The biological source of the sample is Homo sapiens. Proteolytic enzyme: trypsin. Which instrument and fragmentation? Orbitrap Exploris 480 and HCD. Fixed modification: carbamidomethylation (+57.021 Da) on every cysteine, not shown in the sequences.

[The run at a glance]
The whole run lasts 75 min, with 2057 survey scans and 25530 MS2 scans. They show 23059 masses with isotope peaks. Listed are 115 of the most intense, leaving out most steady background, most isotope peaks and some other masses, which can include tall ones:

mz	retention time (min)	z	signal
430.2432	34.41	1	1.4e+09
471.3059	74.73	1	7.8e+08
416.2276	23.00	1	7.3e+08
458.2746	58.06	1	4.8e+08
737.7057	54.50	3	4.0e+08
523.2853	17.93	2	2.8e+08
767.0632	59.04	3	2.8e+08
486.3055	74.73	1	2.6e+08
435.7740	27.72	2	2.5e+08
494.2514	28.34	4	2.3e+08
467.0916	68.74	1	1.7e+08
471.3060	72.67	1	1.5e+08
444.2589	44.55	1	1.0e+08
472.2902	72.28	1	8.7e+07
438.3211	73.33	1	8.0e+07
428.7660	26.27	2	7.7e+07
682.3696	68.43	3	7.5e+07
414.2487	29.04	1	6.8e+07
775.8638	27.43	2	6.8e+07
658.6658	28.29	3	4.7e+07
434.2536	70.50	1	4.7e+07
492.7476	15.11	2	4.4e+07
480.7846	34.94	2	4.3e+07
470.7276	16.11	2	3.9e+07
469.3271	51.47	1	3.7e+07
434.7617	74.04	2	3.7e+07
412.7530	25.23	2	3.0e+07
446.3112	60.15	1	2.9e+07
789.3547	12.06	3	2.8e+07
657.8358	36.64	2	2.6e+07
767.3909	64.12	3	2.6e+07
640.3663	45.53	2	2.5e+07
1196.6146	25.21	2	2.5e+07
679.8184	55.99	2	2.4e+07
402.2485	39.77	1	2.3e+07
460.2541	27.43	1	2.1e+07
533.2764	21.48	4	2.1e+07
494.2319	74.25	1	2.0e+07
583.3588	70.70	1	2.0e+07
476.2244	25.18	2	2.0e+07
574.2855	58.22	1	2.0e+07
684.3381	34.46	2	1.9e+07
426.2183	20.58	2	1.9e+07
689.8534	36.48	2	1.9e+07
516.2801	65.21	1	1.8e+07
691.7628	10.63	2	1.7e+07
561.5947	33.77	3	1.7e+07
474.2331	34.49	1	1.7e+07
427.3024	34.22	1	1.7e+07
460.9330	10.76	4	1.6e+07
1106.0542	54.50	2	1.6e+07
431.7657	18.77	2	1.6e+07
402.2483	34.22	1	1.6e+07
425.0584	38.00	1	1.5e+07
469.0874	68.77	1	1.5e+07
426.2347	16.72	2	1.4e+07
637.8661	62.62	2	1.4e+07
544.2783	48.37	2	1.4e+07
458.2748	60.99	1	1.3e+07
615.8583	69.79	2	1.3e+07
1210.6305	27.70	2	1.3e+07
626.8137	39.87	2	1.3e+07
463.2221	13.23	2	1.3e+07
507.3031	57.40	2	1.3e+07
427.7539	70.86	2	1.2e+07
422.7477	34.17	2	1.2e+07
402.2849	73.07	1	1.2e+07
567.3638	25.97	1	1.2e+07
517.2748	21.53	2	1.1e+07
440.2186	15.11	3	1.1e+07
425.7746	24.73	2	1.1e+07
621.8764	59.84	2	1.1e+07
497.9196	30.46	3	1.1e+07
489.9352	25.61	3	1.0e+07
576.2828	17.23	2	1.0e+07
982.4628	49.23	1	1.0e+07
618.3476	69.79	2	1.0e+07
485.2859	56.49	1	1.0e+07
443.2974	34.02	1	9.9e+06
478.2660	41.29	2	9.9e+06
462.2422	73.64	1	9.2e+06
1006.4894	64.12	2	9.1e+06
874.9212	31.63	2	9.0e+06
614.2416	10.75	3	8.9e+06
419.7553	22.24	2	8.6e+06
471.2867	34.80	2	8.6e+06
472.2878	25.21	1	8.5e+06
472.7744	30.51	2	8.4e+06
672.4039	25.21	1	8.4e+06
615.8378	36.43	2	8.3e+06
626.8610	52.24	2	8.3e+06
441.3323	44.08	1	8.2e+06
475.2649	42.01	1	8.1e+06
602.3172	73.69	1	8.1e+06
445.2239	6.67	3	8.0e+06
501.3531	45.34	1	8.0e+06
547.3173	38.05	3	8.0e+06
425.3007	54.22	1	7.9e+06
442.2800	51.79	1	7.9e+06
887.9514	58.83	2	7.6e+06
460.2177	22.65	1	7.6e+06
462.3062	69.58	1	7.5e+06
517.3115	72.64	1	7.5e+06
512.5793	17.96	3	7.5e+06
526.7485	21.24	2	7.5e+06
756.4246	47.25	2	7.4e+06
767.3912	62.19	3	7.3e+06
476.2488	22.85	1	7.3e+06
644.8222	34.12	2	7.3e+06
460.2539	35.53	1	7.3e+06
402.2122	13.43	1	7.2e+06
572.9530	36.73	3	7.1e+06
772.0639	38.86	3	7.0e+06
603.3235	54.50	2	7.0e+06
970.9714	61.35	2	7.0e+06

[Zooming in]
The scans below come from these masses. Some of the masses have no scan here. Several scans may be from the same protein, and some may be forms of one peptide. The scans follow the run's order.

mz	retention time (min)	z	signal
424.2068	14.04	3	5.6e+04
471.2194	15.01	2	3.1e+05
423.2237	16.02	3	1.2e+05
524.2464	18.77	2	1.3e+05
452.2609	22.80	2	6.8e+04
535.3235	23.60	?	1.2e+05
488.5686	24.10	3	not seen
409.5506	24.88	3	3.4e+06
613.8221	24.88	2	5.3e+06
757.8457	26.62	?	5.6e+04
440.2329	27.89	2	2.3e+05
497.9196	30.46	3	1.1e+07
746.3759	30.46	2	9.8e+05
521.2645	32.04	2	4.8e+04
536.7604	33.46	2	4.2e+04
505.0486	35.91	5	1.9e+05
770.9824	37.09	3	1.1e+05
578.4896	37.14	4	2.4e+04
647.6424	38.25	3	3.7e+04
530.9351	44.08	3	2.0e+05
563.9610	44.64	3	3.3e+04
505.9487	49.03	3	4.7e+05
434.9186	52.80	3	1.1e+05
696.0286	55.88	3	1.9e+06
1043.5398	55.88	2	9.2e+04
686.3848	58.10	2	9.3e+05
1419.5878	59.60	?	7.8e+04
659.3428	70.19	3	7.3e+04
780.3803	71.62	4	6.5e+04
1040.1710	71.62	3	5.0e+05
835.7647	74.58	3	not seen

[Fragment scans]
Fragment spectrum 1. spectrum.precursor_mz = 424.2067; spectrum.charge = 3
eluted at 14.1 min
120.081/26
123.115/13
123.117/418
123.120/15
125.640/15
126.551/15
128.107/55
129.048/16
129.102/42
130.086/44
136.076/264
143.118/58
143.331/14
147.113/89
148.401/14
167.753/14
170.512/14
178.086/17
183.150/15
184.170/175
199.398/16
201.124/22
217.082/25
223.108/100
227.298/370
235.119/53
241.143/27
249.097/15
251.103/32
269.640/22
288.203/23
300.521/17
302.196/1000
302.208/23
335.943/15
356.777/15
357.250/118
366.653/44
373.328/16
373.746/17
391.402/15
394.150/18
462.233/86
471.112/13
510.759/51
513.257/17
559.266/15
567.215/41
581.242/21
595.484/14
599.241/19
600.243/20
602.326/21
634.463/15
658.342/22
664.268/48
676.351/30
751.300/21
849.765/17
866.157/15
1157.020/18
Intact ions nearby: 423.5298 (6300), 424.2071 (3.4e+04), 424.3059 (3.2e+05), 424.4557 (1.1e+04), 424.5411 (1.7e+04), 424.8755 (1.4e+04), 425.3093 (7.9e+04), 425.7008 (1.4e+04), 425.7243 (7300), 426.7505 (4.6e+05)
Assignments: y1-H2O+ 129.102, y1-NH3+ 130.086, immonium Y 136.076, y1+ 147.113, a2+ 223.108, b2+ 251.103, y3+ 357.250, y8++ 462.233, y9++ 510.759, y6+ 658.342, PHQDAD internal 664.268
Possible sequences:
- YSPHQDADPLK (0.75)
From: Cell migration-inducing and hyaluronan-binding protein (CEMIP, Q8WUJ3), if the peptide is right

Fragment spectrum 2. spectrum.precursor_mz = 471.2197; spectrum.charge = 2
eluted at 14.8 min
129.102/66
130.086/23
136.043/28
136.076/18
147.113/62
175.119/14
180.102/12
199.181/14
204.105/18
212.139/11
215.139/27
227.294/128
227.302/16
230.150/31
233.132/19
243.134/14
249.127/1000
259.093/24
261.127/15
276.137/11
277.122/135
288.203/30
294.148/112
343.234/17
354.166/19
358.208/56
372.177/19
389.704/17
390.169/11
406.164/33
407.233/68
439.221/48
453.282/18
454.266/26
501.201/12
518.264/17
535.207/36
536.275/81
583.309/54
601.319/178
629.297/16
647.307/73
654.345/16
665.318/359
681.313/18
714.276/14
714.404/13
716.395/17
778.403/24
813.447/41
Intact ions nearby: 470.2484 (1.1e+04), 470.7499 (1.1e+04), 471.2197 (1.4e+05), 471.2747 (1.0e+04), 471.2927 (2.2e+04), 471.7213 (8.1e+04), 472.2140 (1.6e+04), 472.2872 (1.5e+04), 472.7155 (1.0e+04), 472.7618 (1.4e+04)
Assignments: y1-H2O+ 129.102, y1-NH3+ 130.086, a1+ 136.043, y1+ 147.113, LE-CO internal 215.139, y2-CH4SO+ 230.150, IM[+15.9949]-CO internal 233.132, LE internal 243.134, a2+ 249.127, EE internal 259.093, IM[+15.9949] internal 261.127, y2-H2O+ 276.137, b2+ 277.122, y2+ 294.148, y3-CH4SO+ 343.234, LEE-H2O internal 354.166, LEE internal 372.177, y6++ 389.704, EIM[+15.9949] internal 390.169, b3+ 406.164, y3+ 407.233, p-CH4SO++ 439.221, y4-H2O+ 518.264, b4+ 535.207, y4+ 536.275, y5-CH4SO+ 601.319, y5-H2O+ 647.307, y5+ 665.318, y6-CH4SO+ 714.404, y6+ 778.403
Possible sequences:
- M[+31.9898]LEEIM[+15.9949]K (0.90)
From: Fibrinogen gamma chain (FGG, P02679)

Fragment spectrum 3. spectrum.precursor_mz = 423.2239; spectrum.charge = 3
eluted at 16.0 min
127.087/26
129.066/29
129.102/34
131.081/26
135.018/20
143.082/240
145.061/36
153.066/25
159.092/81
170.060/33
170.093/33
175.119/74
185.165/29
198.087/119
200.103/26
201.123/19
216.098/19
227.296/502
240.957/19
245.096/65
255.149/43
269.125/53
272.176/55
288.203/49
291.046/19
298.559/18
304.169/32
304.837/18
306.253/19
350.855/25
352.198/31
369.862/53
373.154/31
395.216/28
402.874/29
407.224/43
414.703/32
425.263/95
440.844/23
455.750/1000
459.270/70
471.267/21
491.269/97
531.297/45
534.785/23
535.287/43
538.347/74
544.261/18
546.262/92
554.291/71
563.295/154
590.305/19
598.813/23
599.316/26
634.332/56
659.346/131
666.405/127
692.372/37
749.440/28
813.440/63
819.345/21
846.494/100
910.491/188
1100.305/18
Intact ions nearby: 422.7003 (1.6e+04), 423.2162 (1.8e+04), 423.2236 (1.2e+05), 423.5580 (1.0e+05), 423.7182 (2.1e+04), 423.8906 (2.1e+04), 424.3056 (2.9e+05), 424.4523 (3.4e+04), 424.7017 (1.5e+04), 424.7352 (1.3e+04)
Assignments: AG internal 129.066, b2+ 143.082, GS internal 145.061, y1+ 175.119, AGS-H2O internal 198.087, b3+ 200.103, AGS internal 216.098, PM[+15.9949] internal 245.096, b4-H2O+ 269.125, y2+ 288.203, PM[+15.9949]Q internal 373.154, y6++ 407.224, y3+ 425.263, y7++ 455.750, y8-CH4SO++ 459.270, y8++ 491.269, y10-CH4SO++ 531.297, y9++ 534.785, y4+ 538.347, y10-H2O++ 554.291, y10++ 563.295, y11-NH3++ 590.305, y11++ 598.813, y11++ isotope 599.316, p++ 634.332, y5+ 666.405, y6-CH4SO+ 749.440, y6+ 813.440, y7-CH4SO+ 846.494, y7+ 910.491
Possible sequences:
- AAGSAPM[+15.9949]QLHLR (0.99)
From: Apolipoprotein M (APOM, O95445)

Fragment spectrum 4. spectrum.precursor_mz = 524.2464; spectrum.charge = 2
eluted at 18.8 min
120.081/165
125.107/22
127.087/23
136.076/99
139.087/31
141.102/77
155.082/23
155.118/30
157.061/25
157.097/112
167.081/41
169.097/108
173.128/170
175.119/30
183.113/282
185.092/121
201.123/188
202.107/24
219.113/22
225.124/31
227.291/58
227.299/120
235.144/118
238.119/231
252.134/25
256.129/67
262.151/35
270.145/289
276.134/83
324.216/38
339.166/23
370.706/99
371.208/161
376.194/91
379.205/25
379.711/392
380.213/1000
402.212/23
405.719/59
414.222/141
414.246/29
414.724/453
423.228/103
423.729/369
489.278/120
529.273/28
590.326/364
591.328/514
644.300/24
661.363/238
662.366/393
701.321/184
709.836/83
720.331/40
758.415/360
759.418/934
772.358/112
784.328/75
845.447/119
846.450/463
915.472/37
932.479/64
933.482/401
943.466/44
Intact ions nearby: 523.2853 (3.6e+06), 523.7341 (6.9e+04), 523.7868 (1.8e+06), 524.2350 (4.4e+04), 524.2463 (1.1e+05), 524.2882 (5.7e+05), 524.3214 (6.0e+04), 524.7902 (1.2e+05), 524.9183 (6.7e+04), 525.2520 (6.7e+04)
Assignments: immonium F 120.081, b3+ 276.134, y4+ 414.246, y5+ 529.273, y6+ 644.300, y7+ 701.321, y8+ 772.358, b9-H2O+ 784.328
Possible sequences:
- AGFAGDDAPRA (0.80)
From: Actin, cytoplasmic 1 (ACTB, P60709) (or a close relative), if the peptide is right

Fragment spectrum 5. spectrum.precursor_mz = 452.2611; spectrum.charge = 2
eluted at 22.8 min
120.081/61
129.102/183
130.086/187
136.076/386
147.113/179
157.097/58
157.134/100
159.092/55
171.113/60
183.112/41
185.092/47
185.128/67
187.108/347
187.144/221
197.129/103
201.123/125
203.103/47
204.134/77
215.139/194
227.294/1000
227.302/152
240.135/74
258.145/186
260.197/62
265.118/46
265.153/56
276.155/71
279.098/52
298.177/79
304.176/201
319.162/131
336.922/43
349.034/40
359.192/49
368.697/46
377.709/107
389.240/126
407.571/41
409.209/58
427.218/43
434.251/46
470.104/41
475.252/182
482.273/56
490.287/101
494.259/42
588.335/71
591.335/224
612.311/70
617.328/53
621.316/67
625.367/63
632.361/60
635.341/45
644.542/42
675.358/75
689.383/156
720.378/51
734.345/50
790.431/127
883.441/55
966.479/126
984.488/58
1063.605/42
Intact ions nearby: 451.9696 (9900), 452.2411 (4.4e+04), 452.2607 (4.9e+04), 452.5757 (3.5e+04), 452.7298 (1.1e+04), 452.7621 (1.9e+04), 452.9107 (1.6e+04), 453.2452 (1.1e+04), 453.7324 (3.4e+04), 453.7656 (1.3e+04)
Assignments: y1-H2O+ 129.102, y1-NH3+ 130.086, y1+ 147.113, y2-NH3+ 187.108, a2+ 187.144, b2-H2O+ 197.129, y2+ 204.134, b2+ 215.139, b3-H2O+ 298.177, y3+ 319.162, y5+ 475.252, y6+ 588.335, y7+ 689.383, y8+ 790.431
Possible sequences:
- LTTLGVDGK (0.99)
From: Apolipoprotein M (APOM, O95445)

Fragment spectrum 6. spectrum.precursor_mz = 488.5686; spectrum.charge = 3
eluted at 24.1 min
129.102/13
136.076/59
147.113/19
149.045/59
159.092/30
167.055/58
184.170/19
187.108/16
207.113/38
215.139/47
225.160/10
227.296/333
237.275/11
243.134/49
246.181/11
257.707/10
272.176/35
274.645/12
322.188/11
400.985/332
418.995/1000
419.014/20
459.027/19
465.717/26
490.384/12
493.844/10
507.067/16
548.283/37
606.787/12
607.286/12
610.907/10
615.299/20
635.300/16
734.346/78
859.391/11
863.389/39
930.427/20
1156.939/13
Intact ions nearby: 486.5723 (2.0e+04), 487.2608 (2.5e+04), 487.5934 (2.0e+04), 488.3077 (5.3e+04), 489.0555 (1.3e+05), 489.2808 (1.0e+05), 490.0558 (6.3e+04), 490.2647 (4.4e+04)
Assignments: immonium Y 136.076, immonium W 159.092, a2+ 207.113, y8++ 465.717, y10-NH3++ 606.787, y10-NH3++ isotope 607.286, y10++ 615.299, y5+ 635.300, y7+ 859.391, y8+ 930.427
Possible sequences:
- AYWIASHTTEER (0.80)
From: Complement C4-A (C4A, P0C0L4) (or a close relative), if the peptide is right

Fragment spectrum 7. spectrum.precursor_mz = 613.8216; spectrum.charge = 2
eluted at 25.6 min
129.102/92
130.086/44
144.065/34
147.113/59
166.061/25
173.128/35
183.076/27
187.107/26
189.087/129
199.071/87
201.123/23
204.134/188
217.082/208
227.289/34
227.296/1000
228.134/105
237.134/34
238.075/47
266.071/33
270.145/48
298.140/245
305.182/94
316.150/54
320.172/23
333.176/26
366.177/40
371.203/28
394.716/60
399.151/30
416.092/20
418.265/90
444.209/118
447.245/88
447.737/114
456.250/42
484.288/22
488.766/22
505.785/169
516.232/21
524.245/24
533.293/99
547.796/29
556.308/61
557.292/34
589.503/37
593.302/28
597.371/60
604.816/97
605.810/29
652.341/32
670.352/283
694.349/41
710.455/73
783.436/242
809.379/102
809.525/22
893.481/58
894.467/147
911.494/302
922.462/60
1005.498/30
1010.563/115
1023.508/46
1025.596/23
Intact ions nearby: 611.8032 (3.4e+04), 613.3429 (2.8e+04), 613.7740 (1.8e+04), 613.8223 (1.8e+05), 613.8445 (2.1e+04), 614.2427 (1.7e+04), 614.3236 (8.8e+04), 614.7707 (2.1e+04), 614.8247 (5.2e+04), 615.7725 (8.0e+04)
Assignments: y1-H2O+ 129.102, y1-NH3+ 130.086, y1+ 147.113, TV-CO internal 173.128, y2-NH3+ 187.107, a2+ 189.087, b2-H2O+ 199.071, TV internal 201.123, y2+ 204.134, b2+ 217.082, VQ internal 228.134, b3-H2O+ 298.140, y3+ 305.182, b3+ 316.150, IHD internal 366.177, y4+ 418.265, b4+ 444.209, y8-H2O++ 447.245, y8-NH3++ 447.737, y8++ 456.250, y9++ 505.785, y5+ 533.293, y10-NH3++ 547.796, y10++ 556.308, b5+ 557.292, p-H2O++ 604.816, y6-H2O+ 652.341, y6+ 670.352, b6+ 694.349, y7+ 783.436, b7+ 809.379, y8-H2O+ 893.481, y8-NH3+ 894.467, y8+ 911.494, b8+ 922.462, b9-H2O+ 1005.498, y9+ 1010.563, b9+ 1023.508
Possible sequences:
- DTVQIHDITGK (0.99)
From: Fibrinogen gamma chain (FGG, P02679)
Probable co-eluting peptide: EATDVIIIHSK/2 at m/z 613.34, with y3+ 371.203, y4+ 484.288, b5+ 516.232, y5+ 597.371, y6+ 710.455, y7+ 809.525, y9+ 1025.596

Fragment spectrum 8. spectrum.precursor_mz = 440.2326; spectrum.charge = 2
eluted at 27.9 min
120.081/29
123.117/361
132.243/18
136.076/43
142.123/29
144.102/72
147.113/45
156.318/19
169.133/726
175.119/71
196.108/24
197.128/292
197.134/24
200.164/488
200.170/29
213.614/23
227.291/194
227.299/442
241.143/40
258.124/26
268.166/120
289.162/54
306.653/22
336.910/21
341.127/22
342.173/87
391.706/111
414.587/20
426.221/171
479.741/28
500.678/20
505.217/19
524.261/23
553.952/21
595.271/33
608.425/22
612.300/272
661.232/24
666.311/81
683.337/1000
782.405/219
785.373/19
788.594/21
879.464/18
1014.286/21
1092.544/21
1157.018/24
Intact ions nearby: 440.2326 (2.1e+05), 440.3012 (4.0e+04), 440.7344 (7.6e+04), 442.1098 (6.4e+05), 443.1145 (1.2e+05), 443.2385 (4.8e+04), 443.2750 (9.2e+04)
Assignments: a2+ 169.133, y1+ 175.119, b2+ 197.128, AW internal 258.124, b3+ 268.166, y2+ 289.162, y4++ 306.653, y5++ 342.173, y6++ 391.706, y3+ 426.221, y4-NH3+ 595.271, y4+ 612.300, y5-NH3+ 666.311, y5+ 683.337, y6+ 782.405, p+ 879.464
Possible sequences:
- PVAWHNR (0.99)
From: Lactadherin (MFGE8, Q08431)

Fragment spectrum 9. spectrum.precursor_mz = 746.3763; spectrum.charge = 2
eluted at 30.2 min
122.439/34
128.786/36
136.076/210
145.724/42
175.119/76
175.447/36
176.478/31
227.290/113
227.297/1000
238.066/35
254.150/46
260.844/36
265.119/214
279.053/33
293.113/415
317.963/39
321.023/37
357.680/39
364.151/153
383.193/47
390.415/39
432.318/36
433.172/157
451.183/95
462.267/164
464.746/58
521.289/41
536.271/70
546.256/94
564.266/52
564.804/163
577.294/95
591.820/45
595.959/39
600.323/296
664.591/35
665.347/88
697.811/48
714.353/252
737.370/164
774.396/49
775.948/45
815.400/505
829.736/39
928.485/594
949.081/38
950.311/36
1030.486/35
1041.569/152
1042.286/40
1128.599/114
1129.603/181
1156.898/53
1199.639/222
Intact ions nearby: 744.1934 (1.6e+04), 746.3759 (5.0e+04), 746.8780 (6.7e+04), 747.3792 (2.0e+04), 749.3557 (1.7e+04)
Assignments: immonium Y 136.076, y1+ 175.119, a2+ 265.119, b2+ 293.113, y6++ 357.680, b3+ 364.151, b4-H2O+ 433.172, b4+ 451.183, y4+ 462.267, y8++ 464.746, y9++ 521.289, a5+ 536.271, b5-H2O+ 546.256, b5+ 564.266, y10++ 564.804, y5+ 577.294, y11++ 600.323, y6+ 714.353, p-H2O++ 737.370, y7+ 815.400, y8+ 928.485, b9+ 1030.486, y9+ 1041.569, y10+ 1128.599, y11+ 1199.639
Possible sequences:
- YEASILTHDSSIR (0.99)
From: Fibrinogen gamma chain (FGG, P02679)

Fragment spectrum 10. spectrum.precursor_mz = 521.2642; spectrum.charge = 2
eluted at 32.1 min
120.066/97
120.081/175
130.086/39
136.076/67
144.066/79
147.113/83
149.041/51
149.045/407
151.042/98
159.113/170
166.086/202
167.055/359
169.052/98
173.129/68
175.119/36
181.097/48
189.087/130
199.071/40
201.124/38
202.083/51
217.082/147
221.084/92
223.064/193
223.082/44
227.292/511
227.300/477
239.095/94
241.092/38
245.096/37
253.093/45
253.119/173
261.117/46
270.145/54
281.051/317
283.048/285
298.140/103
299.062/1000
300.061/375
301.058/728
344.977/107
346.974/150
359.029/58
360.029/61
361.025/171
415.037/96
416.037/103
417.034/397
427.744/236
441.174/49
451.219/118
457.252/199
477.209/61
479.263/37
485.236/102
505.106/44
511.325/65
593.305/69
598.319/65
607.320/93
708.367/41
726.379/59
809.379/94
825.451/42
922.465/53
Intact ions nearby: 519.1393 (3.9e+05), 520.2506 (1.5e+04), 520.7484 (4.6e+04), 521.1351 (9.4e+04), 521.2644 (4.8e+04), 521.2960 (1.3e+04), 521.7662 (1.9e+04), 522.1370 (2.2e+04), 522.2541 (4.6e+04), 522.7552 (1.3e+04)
Against scan 7, the neutral mass is about 185.11 Da lighter. Recurring here: that scan's b2+, b7+ and b8+. Moved by the same mass: that scan's y3+ to 120.066 (y1+ here), y6+ to 485.236 (y4+ here), y7+ to 598.319 (y5+ here), y8+ to 726.379 (y6+ here), y9+ to 825.451 (y7+ here).
Assignments: y1+ 120.066, a2+ 189.087, b2-H2O+ 199.071, b2+ 217.082, b3-H2O+ 298.140, y4+ 485.236, y5+ 598.319, y6-H2O+ 708.367, y6+ 726.379, b7+ 809.379, y7+ 825.451, b8+ 922.465
Possible sequences:
- DTVQIHDIT (0.90)
From: Fibrinogen gamma chain (FGG, P02679)

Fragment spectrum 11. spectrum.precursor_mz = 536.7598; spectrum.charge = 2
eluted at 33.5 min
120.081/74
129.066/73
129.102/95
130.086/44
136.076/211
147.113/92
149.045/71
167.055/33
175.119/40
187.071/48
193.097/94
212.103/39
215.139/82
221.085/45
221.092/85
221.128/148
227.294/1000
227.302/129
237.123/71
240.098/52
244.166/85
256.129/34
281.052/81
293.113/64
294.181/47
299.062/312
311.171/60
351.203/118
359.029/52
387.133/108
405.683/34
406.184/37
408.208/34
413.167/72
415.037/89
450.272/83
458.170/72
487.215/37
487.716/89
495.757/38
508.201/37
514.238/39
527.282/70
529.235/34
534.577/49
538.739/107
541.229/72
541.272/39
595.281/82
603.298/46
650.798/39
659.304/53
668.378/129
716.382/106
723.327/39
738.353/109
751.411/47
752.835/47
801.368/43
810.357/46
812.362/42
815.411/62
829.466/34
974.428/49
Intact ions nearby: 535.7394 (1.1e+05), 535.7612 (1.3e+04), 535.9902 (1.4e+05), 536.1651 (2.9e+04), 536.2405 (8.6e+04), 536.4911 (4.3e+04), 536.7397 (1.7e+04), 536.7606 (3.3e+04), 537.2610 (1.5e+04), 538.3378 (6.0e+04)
Assignments: immonium F 120.081, y1-H2O+ 129.102, y1-NH3+ 130.086, y1+ 147.113, b2-H2O+ 240.098, y2+ 294.181, y3+ 351.203, b3-H2O+ 387.133, y7++ 408.208, y4+ 450.272, b4-H2O+ 458.170, y6+ 668.378, y7-CH4SO+ 751.411, y7+ 815.411
Possible sequences:
- EQM[+15.9949]AFVGFK (0.99)
From: Cell migration-inducing and hyaluronan-binding protein (CEMIP, Q8WUJ3)

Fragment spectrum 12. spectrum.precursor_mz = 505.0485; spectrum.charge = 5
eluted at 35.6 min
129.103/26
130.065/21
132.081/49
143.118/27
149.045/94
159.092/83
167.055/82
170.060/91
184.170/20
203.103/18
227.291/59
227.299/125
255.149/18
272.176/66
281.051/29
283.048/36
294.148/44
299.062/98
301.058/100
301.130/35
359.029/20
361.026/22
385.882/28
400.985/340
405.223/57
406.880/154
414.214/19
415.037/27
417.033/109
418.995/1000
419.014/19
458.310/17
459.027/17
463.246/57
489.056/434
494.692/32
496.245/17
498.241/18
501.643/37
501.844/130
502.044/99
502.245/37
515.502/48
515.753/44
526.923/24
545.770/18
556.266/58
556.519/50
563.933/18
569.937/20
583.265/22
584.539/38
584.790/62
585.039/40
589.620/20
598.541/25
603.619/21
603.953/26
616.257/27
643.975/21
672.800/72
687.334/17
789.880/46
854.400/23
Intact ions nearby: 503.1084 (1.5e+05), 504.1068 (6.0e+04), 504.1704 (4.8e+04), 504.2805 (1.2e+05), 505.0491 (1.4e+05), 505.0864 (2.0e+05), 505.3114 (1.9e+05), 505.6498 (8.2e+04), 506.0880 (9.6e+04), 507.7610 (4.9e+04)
Assignments: y1-H2O+ 129.103, immonium W 159.092, a2+ 272.176, y2+ 294.148, y10+++ 406.880, p-NH3^5 501.643, y14+++ 526.923, y15+++ 569.937, y16+++ 603.619, y16+++ isotope 603.953, y14++ 789.880, y15++ 854.400
Possible sequences:
- WIYHLTEGSTDLRTEGRPDM[+15.9949]K (0.90)
From: Apolipoprotein M (APOM, O95445)

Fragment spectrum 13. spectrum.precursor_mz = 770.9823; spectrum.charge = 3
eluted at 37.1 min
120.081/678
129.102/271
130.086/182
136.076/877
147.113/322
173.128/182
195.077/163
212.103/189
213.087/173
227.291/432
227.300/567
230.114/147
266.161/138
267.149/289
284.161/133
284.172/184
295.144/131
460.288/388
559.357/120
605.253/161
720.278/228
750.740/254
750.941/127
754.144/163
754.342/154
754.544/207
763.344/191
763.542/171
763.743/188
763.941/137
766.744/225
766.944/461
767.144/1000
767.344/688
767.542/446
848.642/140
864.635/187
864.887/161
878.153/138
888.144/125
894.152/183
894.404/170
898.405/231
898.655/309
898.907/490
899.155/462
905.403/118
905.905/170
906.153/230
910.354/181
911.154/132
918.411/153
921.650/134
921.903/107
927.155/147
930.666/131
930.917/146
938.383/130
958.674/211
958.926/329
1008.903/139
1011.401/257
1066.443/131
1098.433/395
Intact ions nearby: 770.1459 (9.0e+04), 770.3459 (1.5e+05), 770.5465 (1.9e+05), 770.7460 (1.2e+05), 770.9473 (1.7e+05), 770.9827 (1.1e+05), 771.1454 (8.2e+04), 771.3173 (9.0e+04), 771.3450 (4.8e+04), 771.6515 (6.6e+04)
Assignments: immonium F 120.081, y1-H2O+ 129.102, y1-NH3+ 130.086, y1+ 147.113, a2+ 267.149, b2+ 295.144, y5+ 605.253, y6+ 720.278, y7+ 910.354, b8+ 938.383, y17++ 1008.903, y8+ 1011.401, b9+ 1066.443, y9+ 1098.433
Possible sequences:
- FFTSHNGM[+15.9949]QFSTW[+3.9949]DNDNDK (0.85)
From: Fibrinogen gamma chain (FGG, P02679)

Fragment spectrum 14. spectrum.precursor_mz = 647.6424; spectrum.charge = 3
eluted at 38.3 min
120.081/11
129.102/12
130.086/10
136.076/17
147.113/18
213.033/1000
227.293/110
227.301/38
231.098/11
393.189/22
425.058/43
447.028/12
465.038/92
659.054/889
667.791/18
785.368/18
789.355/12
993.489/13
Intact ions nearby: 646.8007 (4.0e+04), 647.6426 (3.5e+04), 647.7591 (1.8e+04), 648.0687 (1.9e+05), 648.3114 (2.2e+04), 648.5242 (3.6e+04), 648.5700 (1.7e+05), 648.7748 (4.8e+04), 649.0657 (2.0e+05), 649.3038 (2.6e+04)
Assignments: immonium F 120.081, y1-H2O+ 129.102, y1-NH3+ 130.086, immonium Y 136.076, y1+ 147.113, b6++ 393.189, b10++ 667.791, b6+ 785.368, y8+ 993.489
Possible sequences:
- NFRTEHYEEQIEAFK (0.90)
From: Complement component C9 (C9, P02748)

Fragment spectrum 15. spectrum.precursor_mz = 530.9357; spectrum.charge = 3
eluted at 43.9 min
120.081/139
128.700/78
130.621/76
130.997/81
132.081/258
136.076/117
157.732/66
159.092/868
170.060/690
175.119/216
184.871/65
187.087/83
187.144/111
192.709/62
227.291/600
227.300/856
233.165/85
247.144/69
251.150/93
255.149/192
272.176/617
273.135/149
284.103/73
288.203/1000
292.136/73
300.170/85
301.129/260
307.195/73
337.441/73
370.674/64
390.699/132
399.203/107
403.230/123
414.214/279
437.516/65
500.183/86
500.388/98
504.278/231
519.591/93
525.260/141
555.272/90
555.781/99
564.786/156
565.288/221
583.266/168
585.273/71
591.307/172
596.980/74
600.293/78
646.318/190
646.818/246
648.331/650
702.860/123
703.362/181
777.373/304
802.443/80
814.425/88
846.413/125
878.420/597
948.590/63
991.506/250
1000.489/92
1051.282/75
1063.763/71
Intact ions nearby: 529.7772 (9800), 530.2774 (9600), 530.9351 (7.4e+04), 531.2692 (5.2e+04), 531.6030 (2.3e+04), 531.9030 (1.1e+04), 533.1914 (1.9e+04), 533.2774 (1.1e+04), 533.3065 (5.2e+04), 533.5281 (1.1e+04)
Assignments: immonium Y 136.076, immonium W 159.092, y1+ 175.119, HL internal 251.150, a2+ 272.176, YH-CO internal 273.135, y2+ 288.203, b2+ 300.170, YH internal 301.129, y3+ 403.230, IYH internal 414.214, y4+ 504.278, p-NH3+++ 525.260, y10-H2O++ 555.781, y10++ 564.786, y5+ 591.307, b4+ 600.293, y11++ 646.318, y11++ isotope 646.818, y6+ 648.331, y12++ 702.860, y12++ isotope 703.362, y7+ 777.373, b6+ 814.425, y8+ 878.420, y9+ 991.506, b8+ 1000.489
Possible sequences:
- WIYHLTEGSTDLR (0.99)
From: Apolipoprotein M (APOM, O95445)

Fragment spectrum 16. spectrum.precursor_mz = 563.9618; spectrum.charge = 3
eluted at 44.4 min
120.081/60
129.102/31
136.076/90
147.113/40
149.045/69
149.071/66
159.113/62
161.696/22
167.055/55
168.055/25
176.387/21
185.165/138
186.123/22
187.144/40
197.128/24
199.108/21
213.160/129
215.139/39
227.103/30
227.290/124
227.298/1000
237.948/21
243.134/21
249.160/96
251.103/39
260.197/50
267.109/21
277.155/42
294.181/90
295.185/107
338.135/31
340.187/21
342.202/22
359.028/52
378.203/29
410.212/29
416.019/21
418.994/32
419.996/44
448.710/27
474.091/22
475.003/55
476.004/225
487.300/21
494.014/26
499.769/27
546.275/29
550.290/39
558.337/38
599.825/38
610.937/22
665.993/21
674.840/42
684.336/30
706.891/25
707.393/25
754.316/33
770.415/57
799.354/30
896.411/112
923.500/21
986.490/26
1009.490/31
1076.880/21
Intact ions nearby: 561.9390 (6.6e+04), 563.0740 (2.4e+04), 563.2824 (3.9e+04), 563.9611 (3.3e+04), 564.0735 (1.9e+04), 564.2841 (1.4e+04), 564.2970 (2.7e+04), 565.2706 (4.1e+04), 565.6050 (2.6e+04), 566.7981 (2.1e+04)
Assignments: y1-H2O+ 129.102, y1+ 147.113, a2+ 185.165, b2+ 213.160, y2+ 260.197, b3+ 342.202, y8++ 448.710, b5-H2O+ 550.290, y12++ 674.840, y6+ 684.336, y7+ 799.354, y8+ 896.411, y9+ 1009.490
Possible sequences:
- IVEPEILPDGDHDLK (0.99)
From: Fructose-bisphosphate aldolase A (ALDOA, P04075) (or a close relative)

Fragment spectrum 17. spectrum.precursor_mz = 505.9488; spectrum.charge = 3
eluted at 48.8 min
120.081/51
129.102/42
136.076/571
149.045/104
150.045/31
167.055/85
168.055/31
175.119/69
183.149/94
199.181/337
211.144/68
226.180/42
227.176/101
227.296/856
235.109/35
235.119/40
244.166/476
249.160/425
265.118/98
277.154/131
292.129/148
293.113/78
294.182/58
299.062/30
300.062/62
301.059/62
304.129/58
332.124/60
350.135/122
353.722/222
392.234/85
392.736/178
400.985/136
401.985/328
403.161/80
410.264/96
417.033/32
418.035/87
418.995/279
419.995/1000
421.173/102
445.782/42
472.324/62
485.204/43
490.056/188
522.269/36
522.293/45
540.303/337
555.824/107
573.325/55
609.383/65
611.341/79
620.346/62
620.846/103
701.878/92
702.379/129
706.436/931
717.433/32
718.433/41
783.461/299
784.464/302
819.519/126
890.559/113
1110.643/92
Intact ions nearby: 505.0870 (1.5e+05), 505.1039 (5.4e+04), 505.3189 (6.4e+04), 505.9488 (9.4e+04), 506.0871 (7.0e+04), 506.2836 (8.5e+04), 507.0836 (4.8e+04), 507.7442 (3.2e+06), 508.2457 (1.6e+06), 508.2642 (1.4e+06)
Assignments: immonium Y 136.076, y1+ 175.119, a2+ 249.160, b2+ 277.154, GYA internal 292.129, YEG-H2O internal 332.124, YEG internal 350.135, y6++ 353.722, y7++ 410.264, EGYA internal 421.173, y8++ 445.782, y4+ 472.324, y10++ 555.824, y5+ 609.383, y11-H2O++ 611.341, y11++ 620.346, y12++ 701.878, y12++ isotope 702.379, y6+ 706.436, y7+ 819.519, y8+ 890.559, y10+ 1110.643
Possible sequences:
- IYEGYALPHAILR (0.99)
From: Actin, cytoplasmic 1 (ACTB, P60709) (or a close relative)

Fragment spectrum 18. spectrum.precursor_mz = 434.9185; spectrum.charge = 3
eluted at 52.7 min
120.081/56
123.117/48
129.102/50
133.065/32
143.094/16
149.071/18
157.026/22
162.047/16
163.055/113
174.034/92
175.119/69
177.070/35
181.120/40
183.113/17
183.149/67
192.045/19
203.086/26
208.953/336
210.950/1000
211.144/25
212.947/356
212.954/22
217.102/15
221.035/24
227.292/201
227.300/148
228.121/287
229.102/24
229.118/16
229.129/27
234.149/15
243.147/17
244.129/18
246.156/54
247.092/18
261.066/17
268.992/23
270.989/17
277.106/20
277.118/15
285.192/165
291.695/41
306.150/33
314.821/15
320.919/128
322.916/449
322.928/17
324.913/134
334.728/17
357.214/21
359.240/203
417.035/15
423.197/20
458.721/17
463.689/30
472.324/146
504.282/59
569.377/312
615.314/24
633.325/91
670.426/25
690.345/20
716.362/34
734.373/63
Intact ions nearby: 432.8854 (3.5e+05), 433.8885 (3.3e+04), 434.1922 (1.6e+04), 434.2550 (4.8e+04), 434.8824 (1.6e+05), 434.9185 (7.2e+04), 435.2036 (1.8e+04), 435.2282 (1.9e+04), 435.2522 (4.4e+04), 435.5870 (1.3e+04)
Assignments: immonium F 120.081, y1+ 175.119, y2-NH3+ 229.129, b2+ 244.129, y2+ 246.156, y5++ 285.192, b3+ 357.214, y3+ 359.240, y4+ 472.324, b4+ 504.282, y5+ 569.377, b5-H2O+ 615.314, b5+ 633.325, y6+ 670.426, b6-H2O+ 716.362, b6+ 734.373
Possible sequences:
- KN[+0.9840]LFETPILAR (0.99)
From: Lactadherin (MFGE8, Q08431)

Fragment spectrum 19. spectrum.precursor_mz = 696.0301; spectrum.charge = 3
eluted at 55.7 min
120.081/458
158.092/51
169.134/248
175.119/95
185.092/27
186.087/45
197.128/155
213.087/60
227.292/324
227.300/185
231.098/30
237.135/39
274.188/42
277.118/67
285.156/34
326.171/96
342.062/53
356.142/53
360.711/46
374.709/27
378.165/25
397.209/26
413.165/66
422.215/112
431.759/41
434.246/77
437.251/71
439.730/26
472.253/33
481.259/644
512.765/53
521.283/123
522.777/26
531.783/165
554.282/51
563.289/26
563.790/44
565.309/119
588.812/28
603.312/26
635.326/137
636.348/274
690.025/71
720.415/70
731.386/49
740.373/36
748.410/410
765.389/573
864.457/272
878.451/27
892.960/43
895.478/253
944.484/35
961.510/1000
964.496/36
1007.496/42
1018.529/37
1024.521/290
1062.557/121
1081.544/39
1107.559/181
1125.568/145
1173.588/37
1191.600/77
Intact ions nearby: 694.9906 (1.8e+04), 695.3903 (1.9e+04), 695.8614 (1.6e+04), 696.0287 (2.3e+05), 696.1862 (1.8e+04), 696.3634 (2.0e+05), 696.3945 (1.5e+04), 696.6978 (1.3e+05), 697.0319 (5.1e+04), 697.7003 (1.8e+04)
Assignments: immonium F 120.081, a2+ 158.092, PV-CO internal 169.134, y1+ 175.119, b2+ 186.087, PV internal 197.128, ET-H2O internal 213.087, ET internal 231.098, VH internal 237.135, y2+ 274.188, FE internal 277.118, b3+ 285.156, PVE internal 326.171, b7++ 374.709, FET internal 378.165, PVEA internal 397.209, b4+ 422.215, y3+ 437.251, b8-NH3++ 439.730, y8-H2O++ 472.253, y8++ 481.259, b9++ 512.765, b5+ 521.283, y9-H2O++ 522.777, y9++ 531.783, b10-H2O++ 554.282, b10++ 563.289, y4+ 565.309, b6+ 635.326, y5+ 636.348, p-H2O+++ 690.025, a7+ 720.415, b7-NH3+ 731.386, b7+ 748.410, y6+ 765.389, y7+ 864.457, b8-NH3+ 878.451, y15-NH3++ 892.960, b8+ 895.478, y8-NH3+ 944.484, y8+ 961.510, b9-NH3+ 1007.496, b9+ 1024.521, y9+ 1062.557, b10-H2O+ 1107.559, b10+ 1125.568, y10-H2O+ 1173.588, y10+ 1191.600
Possible sequences:
- NAVHVNLFETPVEAQYVR (0.99)
From: Lactadherin (MFGE8, Q08431)

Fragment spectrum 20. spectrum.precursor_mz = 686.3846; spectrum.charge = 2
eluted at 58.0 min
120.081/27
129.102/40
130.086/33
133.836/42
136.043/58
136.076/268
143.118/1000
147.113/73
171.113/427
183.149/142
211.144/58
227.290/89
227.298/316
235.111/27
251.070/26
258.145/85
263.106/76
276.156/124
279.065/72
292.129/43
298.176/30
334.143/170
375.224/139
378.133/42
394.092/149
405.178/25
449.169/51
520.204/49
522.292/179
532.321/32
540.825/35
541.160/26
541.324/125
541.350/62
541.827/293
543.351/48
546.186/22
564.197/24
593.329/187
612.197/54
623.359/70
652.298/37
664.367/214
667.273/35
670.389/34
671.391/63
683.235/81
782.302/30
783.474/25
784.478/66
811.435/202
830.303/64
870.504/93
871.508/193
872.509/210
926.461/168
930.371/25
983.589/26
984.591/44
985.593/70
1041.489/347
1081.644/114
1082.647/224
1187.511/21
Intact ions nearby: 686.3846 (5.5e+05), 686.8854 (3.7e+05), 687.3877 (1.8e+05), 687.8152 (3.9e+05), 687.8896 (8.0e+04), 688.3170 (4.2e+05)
Assignments: immonium Y 136.076, b3+ 292.129, y10++ 540.825, y5+ 541.350, y6+ 670.389, y7+ 783.474, y8+ 870.504, y9+ 983.589
Possible sequences:
- GAYPLSIEPIGVR (0.90)
From: Ceruloplasmin (CP, P00450)

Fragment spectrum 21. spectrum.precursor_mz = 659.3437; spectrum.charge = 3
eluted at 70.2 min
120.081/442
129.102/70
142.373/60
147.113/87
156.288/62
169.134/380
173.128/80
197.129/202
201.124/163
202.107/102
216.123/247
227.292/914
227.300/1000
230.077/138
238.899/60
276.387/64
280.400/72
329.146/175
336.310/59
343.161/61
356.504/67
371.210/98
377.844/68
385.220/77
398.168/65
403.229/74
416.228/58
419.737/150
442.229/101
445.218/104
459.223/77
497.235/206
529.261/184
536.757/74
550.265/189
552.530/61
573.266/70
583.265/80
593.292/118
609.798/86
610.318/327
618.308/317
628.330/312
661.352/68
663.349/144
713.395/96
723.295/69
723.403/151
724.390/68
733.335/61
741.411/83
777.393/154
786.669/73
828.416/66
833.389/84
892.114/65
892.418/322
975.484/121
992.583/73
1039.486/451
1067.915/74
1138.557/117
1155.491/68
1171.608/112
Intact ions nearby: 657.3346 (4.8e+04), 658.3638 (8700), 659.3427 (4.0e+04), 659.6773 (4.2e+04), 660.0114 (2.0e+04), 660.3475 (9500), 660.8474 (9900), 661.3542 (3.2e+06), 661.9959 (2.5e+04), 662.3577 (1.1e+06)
Assignments: immonium F 120.081, y1-H2O+ 129.102, y1+ 147.113, a2+ 173.128, b2+ 201.124, VNN[+0.9840] internal 329.146, DNL internal 343.161, y3-H2O+ 385.220, y3+ 403.229, NN[+0.9840]VL internal 442.229, PVFD internal 459.223, b5+ 529.261, y4+ 550.265, PVFDN internal 573.266, y10-NH3++ 609.798, b6-H2O+ 610.318, y10++ 618.308, b6+ 628.330, y5+ 663.349, y6-CH4SO+ 713.395, b7-H2O+ 723.403, y12++ 724.390, b7+ 741.411, y6+ 777.393, y7-CH4SO+ 828.416, y7+ 892.418, y8-CH4SO+ 975.484, y8+ 1039.486, y9+ 1138.557, y10-CH4SO+ 1171.608
Possible sequences:
- ISVNN[+0.9840]VLPVFDNLM[+15.9949]QQK (0.65)
- ISVN[+0.9840]NVLPVFDNLM[+15.9949]QQK (0.30)
From: Cathepsin D (CTSD, P07339)

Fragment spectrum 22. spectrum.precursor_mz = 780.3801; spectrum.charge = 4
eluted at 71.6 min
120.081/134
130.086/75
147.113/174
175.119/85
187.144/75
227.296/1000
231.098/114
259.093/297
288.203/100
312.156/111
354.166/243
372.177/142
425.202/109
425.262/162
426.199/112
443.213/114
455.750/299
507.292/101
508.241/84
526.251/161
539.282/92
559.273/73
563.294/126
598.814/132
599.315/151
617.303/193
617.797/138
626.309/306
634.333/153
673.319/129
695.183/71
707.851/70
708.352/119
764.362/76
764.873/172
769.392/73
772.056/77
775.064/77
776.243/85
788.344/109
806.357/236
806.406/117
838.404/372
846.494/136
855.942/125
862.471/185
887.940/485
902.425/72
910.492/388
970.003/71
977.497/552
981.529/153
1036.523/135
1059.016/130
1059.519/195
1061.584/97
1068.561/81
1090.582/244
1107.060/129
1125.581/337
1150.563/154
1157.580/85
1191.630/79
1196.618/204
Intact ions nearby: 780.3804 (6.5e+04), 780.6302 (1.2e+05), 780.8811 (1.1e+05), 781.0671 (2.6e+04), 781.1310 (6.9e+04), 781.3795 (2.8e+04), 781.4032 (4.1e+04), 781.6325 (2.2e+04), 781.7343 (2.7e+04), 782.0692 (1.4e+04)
Compared with scan 3, this peptide measures about 1850.84 Da heavier. Recurring here: scan 3's y1+, y2+, y3+, y7+, y7++, y10++ and y11++.
Assignments: immonium F 120.081, y1+ 175.119, a2+ 231.098, b2+ 259.093, y2+ 288.203, DPV internal 312.156, b3-H2O+ 354.166, b3+ 372.177, b4-H2O+ 425.202, y3+ 425.262, PVDN internal 426.199, b4+ 443.213, y7++ 455.750, b5-H2O+ 526.251, PVDNI internal 539.282, y15+++ 559.273, y10++ 563.294, y11++ 598.814, y11++ isotope 599.315, y12++ 634.333, b6-H2O+ 673.319, y13++ 707.851, y13++ isotope 708.352, y14++ 764.873, b7-H2O+ 788.344, b7+ 806.357, y15-CH4SO++ 806.406, y15++ 838.404, y7-CH4SO+ 846.494, y16-CH4SO++ 855.942, y16++ 887.940, y7+ 910.492, y8+ 981.529, y19++ 1059.016, y19++ isotope 1059.519, y10-CH4SO+ 1061.584, y9+ 1068.561, y10+ 1125.581, y11+ 1196.618
Possible sequences:
- EELATFDPVDNIVFNM[+15.9949]AAGSAPM[+15.9949]QLHLR (0.99)
From: Apolipoprotein M (APOM, O95445)

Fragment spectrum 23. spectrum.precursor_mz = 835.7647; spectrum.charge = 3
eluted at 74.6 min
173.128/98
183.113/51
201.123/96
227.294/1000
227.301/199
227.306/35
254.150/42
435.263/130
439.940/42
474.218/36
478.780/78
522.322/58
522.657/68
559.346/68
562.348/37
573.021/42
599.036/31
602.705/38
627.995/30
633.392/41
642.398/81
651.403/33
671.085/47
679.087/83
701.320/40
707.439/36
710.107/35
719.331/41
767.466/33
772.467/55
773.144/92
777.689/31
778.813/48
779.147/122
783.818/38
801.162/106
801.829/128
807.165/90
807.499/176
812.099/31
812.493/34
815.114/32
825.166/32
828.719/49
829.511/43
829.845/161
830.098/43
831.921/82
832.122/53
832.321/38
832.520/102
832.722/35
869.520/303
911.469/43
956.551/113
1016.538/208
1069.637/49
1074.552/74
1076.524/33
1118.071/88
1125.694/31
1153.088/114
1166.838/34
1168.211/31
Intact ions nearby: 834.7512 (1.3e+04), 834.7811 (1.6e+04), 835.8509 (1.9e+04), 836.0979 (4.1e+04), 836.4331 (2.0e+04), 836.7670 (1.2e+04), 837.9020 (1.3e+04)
Assignments: a2+ 173.128, b2-H2O+ 183.113, b2+ 201.123, b3-H2O+ 254.150, y9++ 435.263, b5+ 474.218, y10++ 478.780, y8+ 772.467, y9+ 869.520, y19++ 911.469, y10+ 956.551, y21++ 1016.538, y11+ 1069.637, y24++ 1153.088
Possible sequences:
- VTASDPLDTLGSEGALSPGGVASLLR plus a sodium ion in place of a proton (+21.982 Da), site not determined (0.40)
From: Complement C4-A (C4A, P0C0L4) (or a close relative), if the peptide is right

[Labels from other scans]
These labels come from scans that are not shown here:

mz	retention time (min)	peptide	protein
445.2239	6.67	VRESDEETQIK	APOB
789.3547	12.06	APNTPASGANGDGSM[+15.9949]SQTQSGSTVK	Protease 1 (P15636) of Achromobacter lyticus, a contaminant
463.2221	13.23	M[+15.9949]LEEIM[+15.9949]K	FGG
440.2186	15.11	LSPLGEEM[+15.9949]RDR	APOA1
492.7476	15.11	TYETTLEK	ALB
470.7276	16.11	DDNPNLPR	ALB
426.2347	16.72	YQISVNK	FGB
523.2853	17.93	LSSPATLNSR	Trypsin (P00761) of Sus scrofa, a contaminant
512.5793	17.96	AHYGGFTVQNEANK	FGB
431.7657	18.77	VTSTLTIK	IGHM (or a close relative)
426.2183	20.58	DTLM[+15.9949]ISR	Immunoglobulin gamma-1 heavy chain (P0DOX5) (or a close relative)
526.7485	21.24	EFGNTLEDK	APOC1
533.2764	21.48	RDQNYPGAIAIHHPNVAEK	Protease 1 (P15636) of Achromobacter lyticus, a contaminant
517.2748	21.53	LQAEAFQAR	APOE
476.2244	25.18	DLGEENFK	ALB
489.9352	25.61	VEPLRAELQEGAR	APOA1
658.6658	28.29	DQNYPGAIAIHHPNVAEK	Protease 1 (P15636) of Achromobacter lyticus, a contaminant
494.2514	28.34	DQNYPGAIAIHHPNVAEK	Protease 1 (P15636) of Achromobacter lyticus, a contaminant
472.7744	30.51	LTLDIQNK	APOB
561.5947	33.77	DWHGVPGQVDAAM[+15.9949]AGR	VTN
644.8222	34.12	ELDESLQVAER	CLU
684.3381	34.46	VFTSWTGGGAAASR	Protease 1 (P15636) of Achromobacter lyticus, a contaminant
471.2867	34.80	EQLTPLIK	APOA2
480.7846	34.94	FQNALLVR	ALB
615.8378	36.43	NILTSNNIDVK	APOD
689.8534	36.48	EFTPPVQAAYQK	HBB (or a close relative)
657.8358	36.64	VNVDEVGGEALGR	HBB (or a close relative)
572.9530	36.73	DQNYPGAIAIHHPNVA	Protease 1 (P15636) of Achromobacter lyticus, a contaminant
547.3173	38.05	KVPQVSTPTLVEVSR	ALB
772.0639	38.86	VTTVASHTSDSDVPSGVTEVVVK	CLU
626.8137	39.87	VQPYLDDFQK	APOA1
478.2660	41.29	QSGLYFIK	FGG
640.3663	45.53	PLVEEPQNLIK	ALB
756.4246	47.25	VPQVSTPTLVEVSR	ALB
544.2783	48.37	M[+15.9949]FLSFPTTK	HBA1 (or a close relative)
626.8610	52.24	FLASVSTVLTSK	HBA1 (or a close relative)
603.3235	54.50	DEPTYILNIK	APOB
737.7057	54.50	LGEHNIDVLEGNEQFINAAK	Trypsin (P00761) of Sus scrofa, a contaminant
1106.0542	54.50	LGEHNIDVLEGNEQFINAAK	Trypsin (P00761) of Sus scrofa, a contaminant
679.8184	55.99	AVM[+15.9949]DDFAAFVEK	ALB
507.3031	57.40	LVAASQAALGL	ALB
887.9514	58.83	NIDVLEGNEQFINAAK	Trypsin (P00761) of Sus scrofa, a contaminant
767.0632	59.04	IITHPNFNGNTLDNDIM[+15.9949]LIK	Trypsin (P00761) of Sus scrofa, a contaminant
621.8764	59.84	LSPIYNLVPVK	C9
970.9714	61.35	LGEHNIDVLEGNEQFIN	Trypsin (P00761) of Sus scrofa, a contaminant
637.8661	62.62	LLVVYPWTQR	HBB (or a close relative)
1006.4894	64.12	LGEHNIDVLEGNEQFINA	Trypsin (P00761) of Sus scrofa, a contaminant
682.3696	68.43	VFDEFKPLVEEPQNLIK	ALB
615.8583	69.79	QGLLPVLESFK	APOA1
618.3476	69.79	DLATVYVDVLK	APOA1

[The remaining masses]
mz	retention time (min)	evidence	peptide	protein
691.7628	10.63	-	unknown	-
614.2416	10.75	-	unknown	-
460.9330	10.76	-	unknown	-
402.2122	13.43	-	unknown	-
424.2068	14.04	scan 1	YSPHQDADPLK (uncertain)	CEMIP, if the peptide is right
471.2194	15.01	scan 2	M[+31.9898]LEEIM[+15.9949]K	FGG
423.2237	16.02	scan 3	AAGSAPM[+15.9949]QLHLR	APOM
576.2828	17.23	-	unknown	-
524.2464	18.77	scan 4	AGFAGDDAPRA (uncertain)	ACTB (or a close relative), if the peptide is right
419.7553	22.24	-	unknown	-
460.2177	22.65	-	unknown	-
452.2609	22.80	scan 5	LTTLGVDGK	APOM
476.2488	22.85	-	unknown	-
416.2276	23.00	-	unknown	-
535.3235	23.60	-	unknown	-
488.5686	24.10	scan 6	AYWIASHTTEER (uncertain)	C4A (or a close relative), if the peptide is right
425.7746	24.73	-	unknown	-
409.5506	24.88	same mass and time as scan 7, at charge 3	DTVQIHDITGK	FGG
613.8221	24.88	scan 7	DTVQIHDITGK	FGG
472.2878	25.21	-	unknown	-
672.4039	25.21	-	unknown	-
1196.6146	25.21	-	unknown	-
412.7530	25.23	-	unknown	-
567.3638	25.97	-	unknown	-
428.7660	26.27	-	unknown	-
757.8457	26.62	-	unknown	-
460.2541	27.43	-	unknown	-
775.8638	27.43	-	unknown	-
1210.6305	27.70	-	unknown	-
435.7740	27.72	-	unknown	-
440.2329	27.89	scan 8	PVAWHNR	MFGE8
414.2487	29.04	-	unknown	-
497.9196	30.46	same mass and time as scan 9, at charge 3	YEASILTHDSSIR	FGG
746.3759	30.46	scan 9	YEASILTHDSSIR	FGG
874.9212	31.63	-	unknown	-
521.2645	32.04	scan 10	DTVQIHDIT	FGG
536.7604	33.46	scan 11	EQM[+15.9949]AFVGFK	CEMIP
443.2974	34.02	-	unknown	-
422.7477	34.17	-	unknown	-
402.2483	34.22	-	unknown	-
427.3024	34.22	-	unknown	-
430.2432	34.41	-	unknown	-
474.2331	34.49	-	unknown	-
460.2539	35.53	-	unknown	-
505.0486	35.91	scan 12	WIYHLTEGSTDLRTEGRPDM[+15.9949]K	APOM
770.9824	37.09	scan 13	FFTSHNGM[+15.9949]QFSTW[+3.9949]DNDNDK	FGG
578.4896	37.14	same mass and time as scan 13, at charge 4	FFTSHNGM[+15.9949]QFSTW[+3.9949]DNDNDK	FGG
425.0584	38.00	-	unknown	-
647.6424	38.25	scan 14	NFRTEHYEEQIEAFK	C9
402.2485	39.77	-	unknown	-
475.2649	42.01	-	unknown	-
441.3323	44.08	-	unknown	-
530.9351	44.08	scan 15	WIYHLTEGSTDLR	APOM
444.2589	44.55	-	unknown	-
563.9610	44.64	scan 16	IVEPEILPDGDHDLK	ALDOA (or a close relative)
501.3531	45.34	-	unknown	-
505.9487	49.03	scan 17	IYEGYALPHAILR	ACTB (or a close relative)
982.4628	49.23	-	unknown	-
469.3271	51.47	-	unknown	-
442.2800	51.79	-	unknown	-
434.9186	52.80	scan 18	KN[+0.9840]LFETPILAR	MFGE8
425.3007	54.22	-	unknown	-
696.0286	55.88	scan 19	NAVHVNLFETPVEAQYVR	MFGE8
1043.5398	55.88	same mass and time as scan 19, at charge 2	NAVHVNLFETPVEAQYVR	MFGE8
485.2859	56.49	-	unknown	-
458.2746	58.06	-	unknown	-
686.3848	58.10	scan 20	GAYPLSIEPIGVR	CP
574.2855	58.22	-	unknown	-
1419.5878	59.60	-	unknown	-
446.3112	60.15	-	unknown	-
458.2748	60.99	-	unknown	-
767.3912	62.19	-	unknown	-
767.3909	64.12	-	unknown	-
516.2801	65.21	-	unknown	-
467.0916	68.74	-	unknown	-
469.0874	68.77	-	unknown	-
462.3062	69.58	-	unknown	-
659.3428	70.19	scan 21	ISVNN[+0.9840]VLPVFDNLM[+15.9949]QQK (site uncertain)	CTSD
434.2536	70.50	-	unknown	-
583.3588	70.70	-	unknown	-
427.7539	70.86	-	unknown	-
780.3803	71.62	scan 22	EELATFDPVDNIVFNM[+15.9949]AAGSAPM[+15.9949]QLHLR	APOM
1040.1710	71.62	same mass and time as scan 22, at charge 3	EELATFDPVDNIVFNM[+15.9949]AAGSAPM[+15.9949]QLHLR	APOM
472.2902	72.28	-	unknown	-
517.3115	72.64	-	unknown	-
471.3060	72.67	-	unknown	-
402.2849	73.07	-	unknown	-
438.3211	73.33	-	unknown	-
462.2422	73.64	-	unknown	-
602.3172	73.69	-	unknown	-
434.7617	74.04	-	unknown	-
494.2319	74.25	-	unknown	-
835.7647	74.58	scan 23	VTASDPLDTLGSEGALSPGGVASLLR, carrying a sodium ion in place of a proton (+21.982 Da) at an undetermined site (only a guess)	C4A (or a close relative), if the peptide is right
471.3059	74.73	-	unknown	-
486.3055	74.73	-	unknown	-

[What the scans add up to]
- Scans 2, 7, 9, 10 and 13: 5 peptides of Fibrinogen gamma chain (FGG, P02679). These scans cover residues 115-134, 167-177 and 329-347 of its 453 residues.
- Scans 3, 5, 12, 15 and 22: 5 peptides of Apolipoprotein M (APOM, O95445). These scans cover residues 29-37, 58-85 and 100-120 of its 188 residues.
- Scans 8, 18 and 19: 3 peptides of Lactadherin (MFGE8, Q08431). These scans cover residues 189-206, 355-365 and 371-377 of its 387 residues.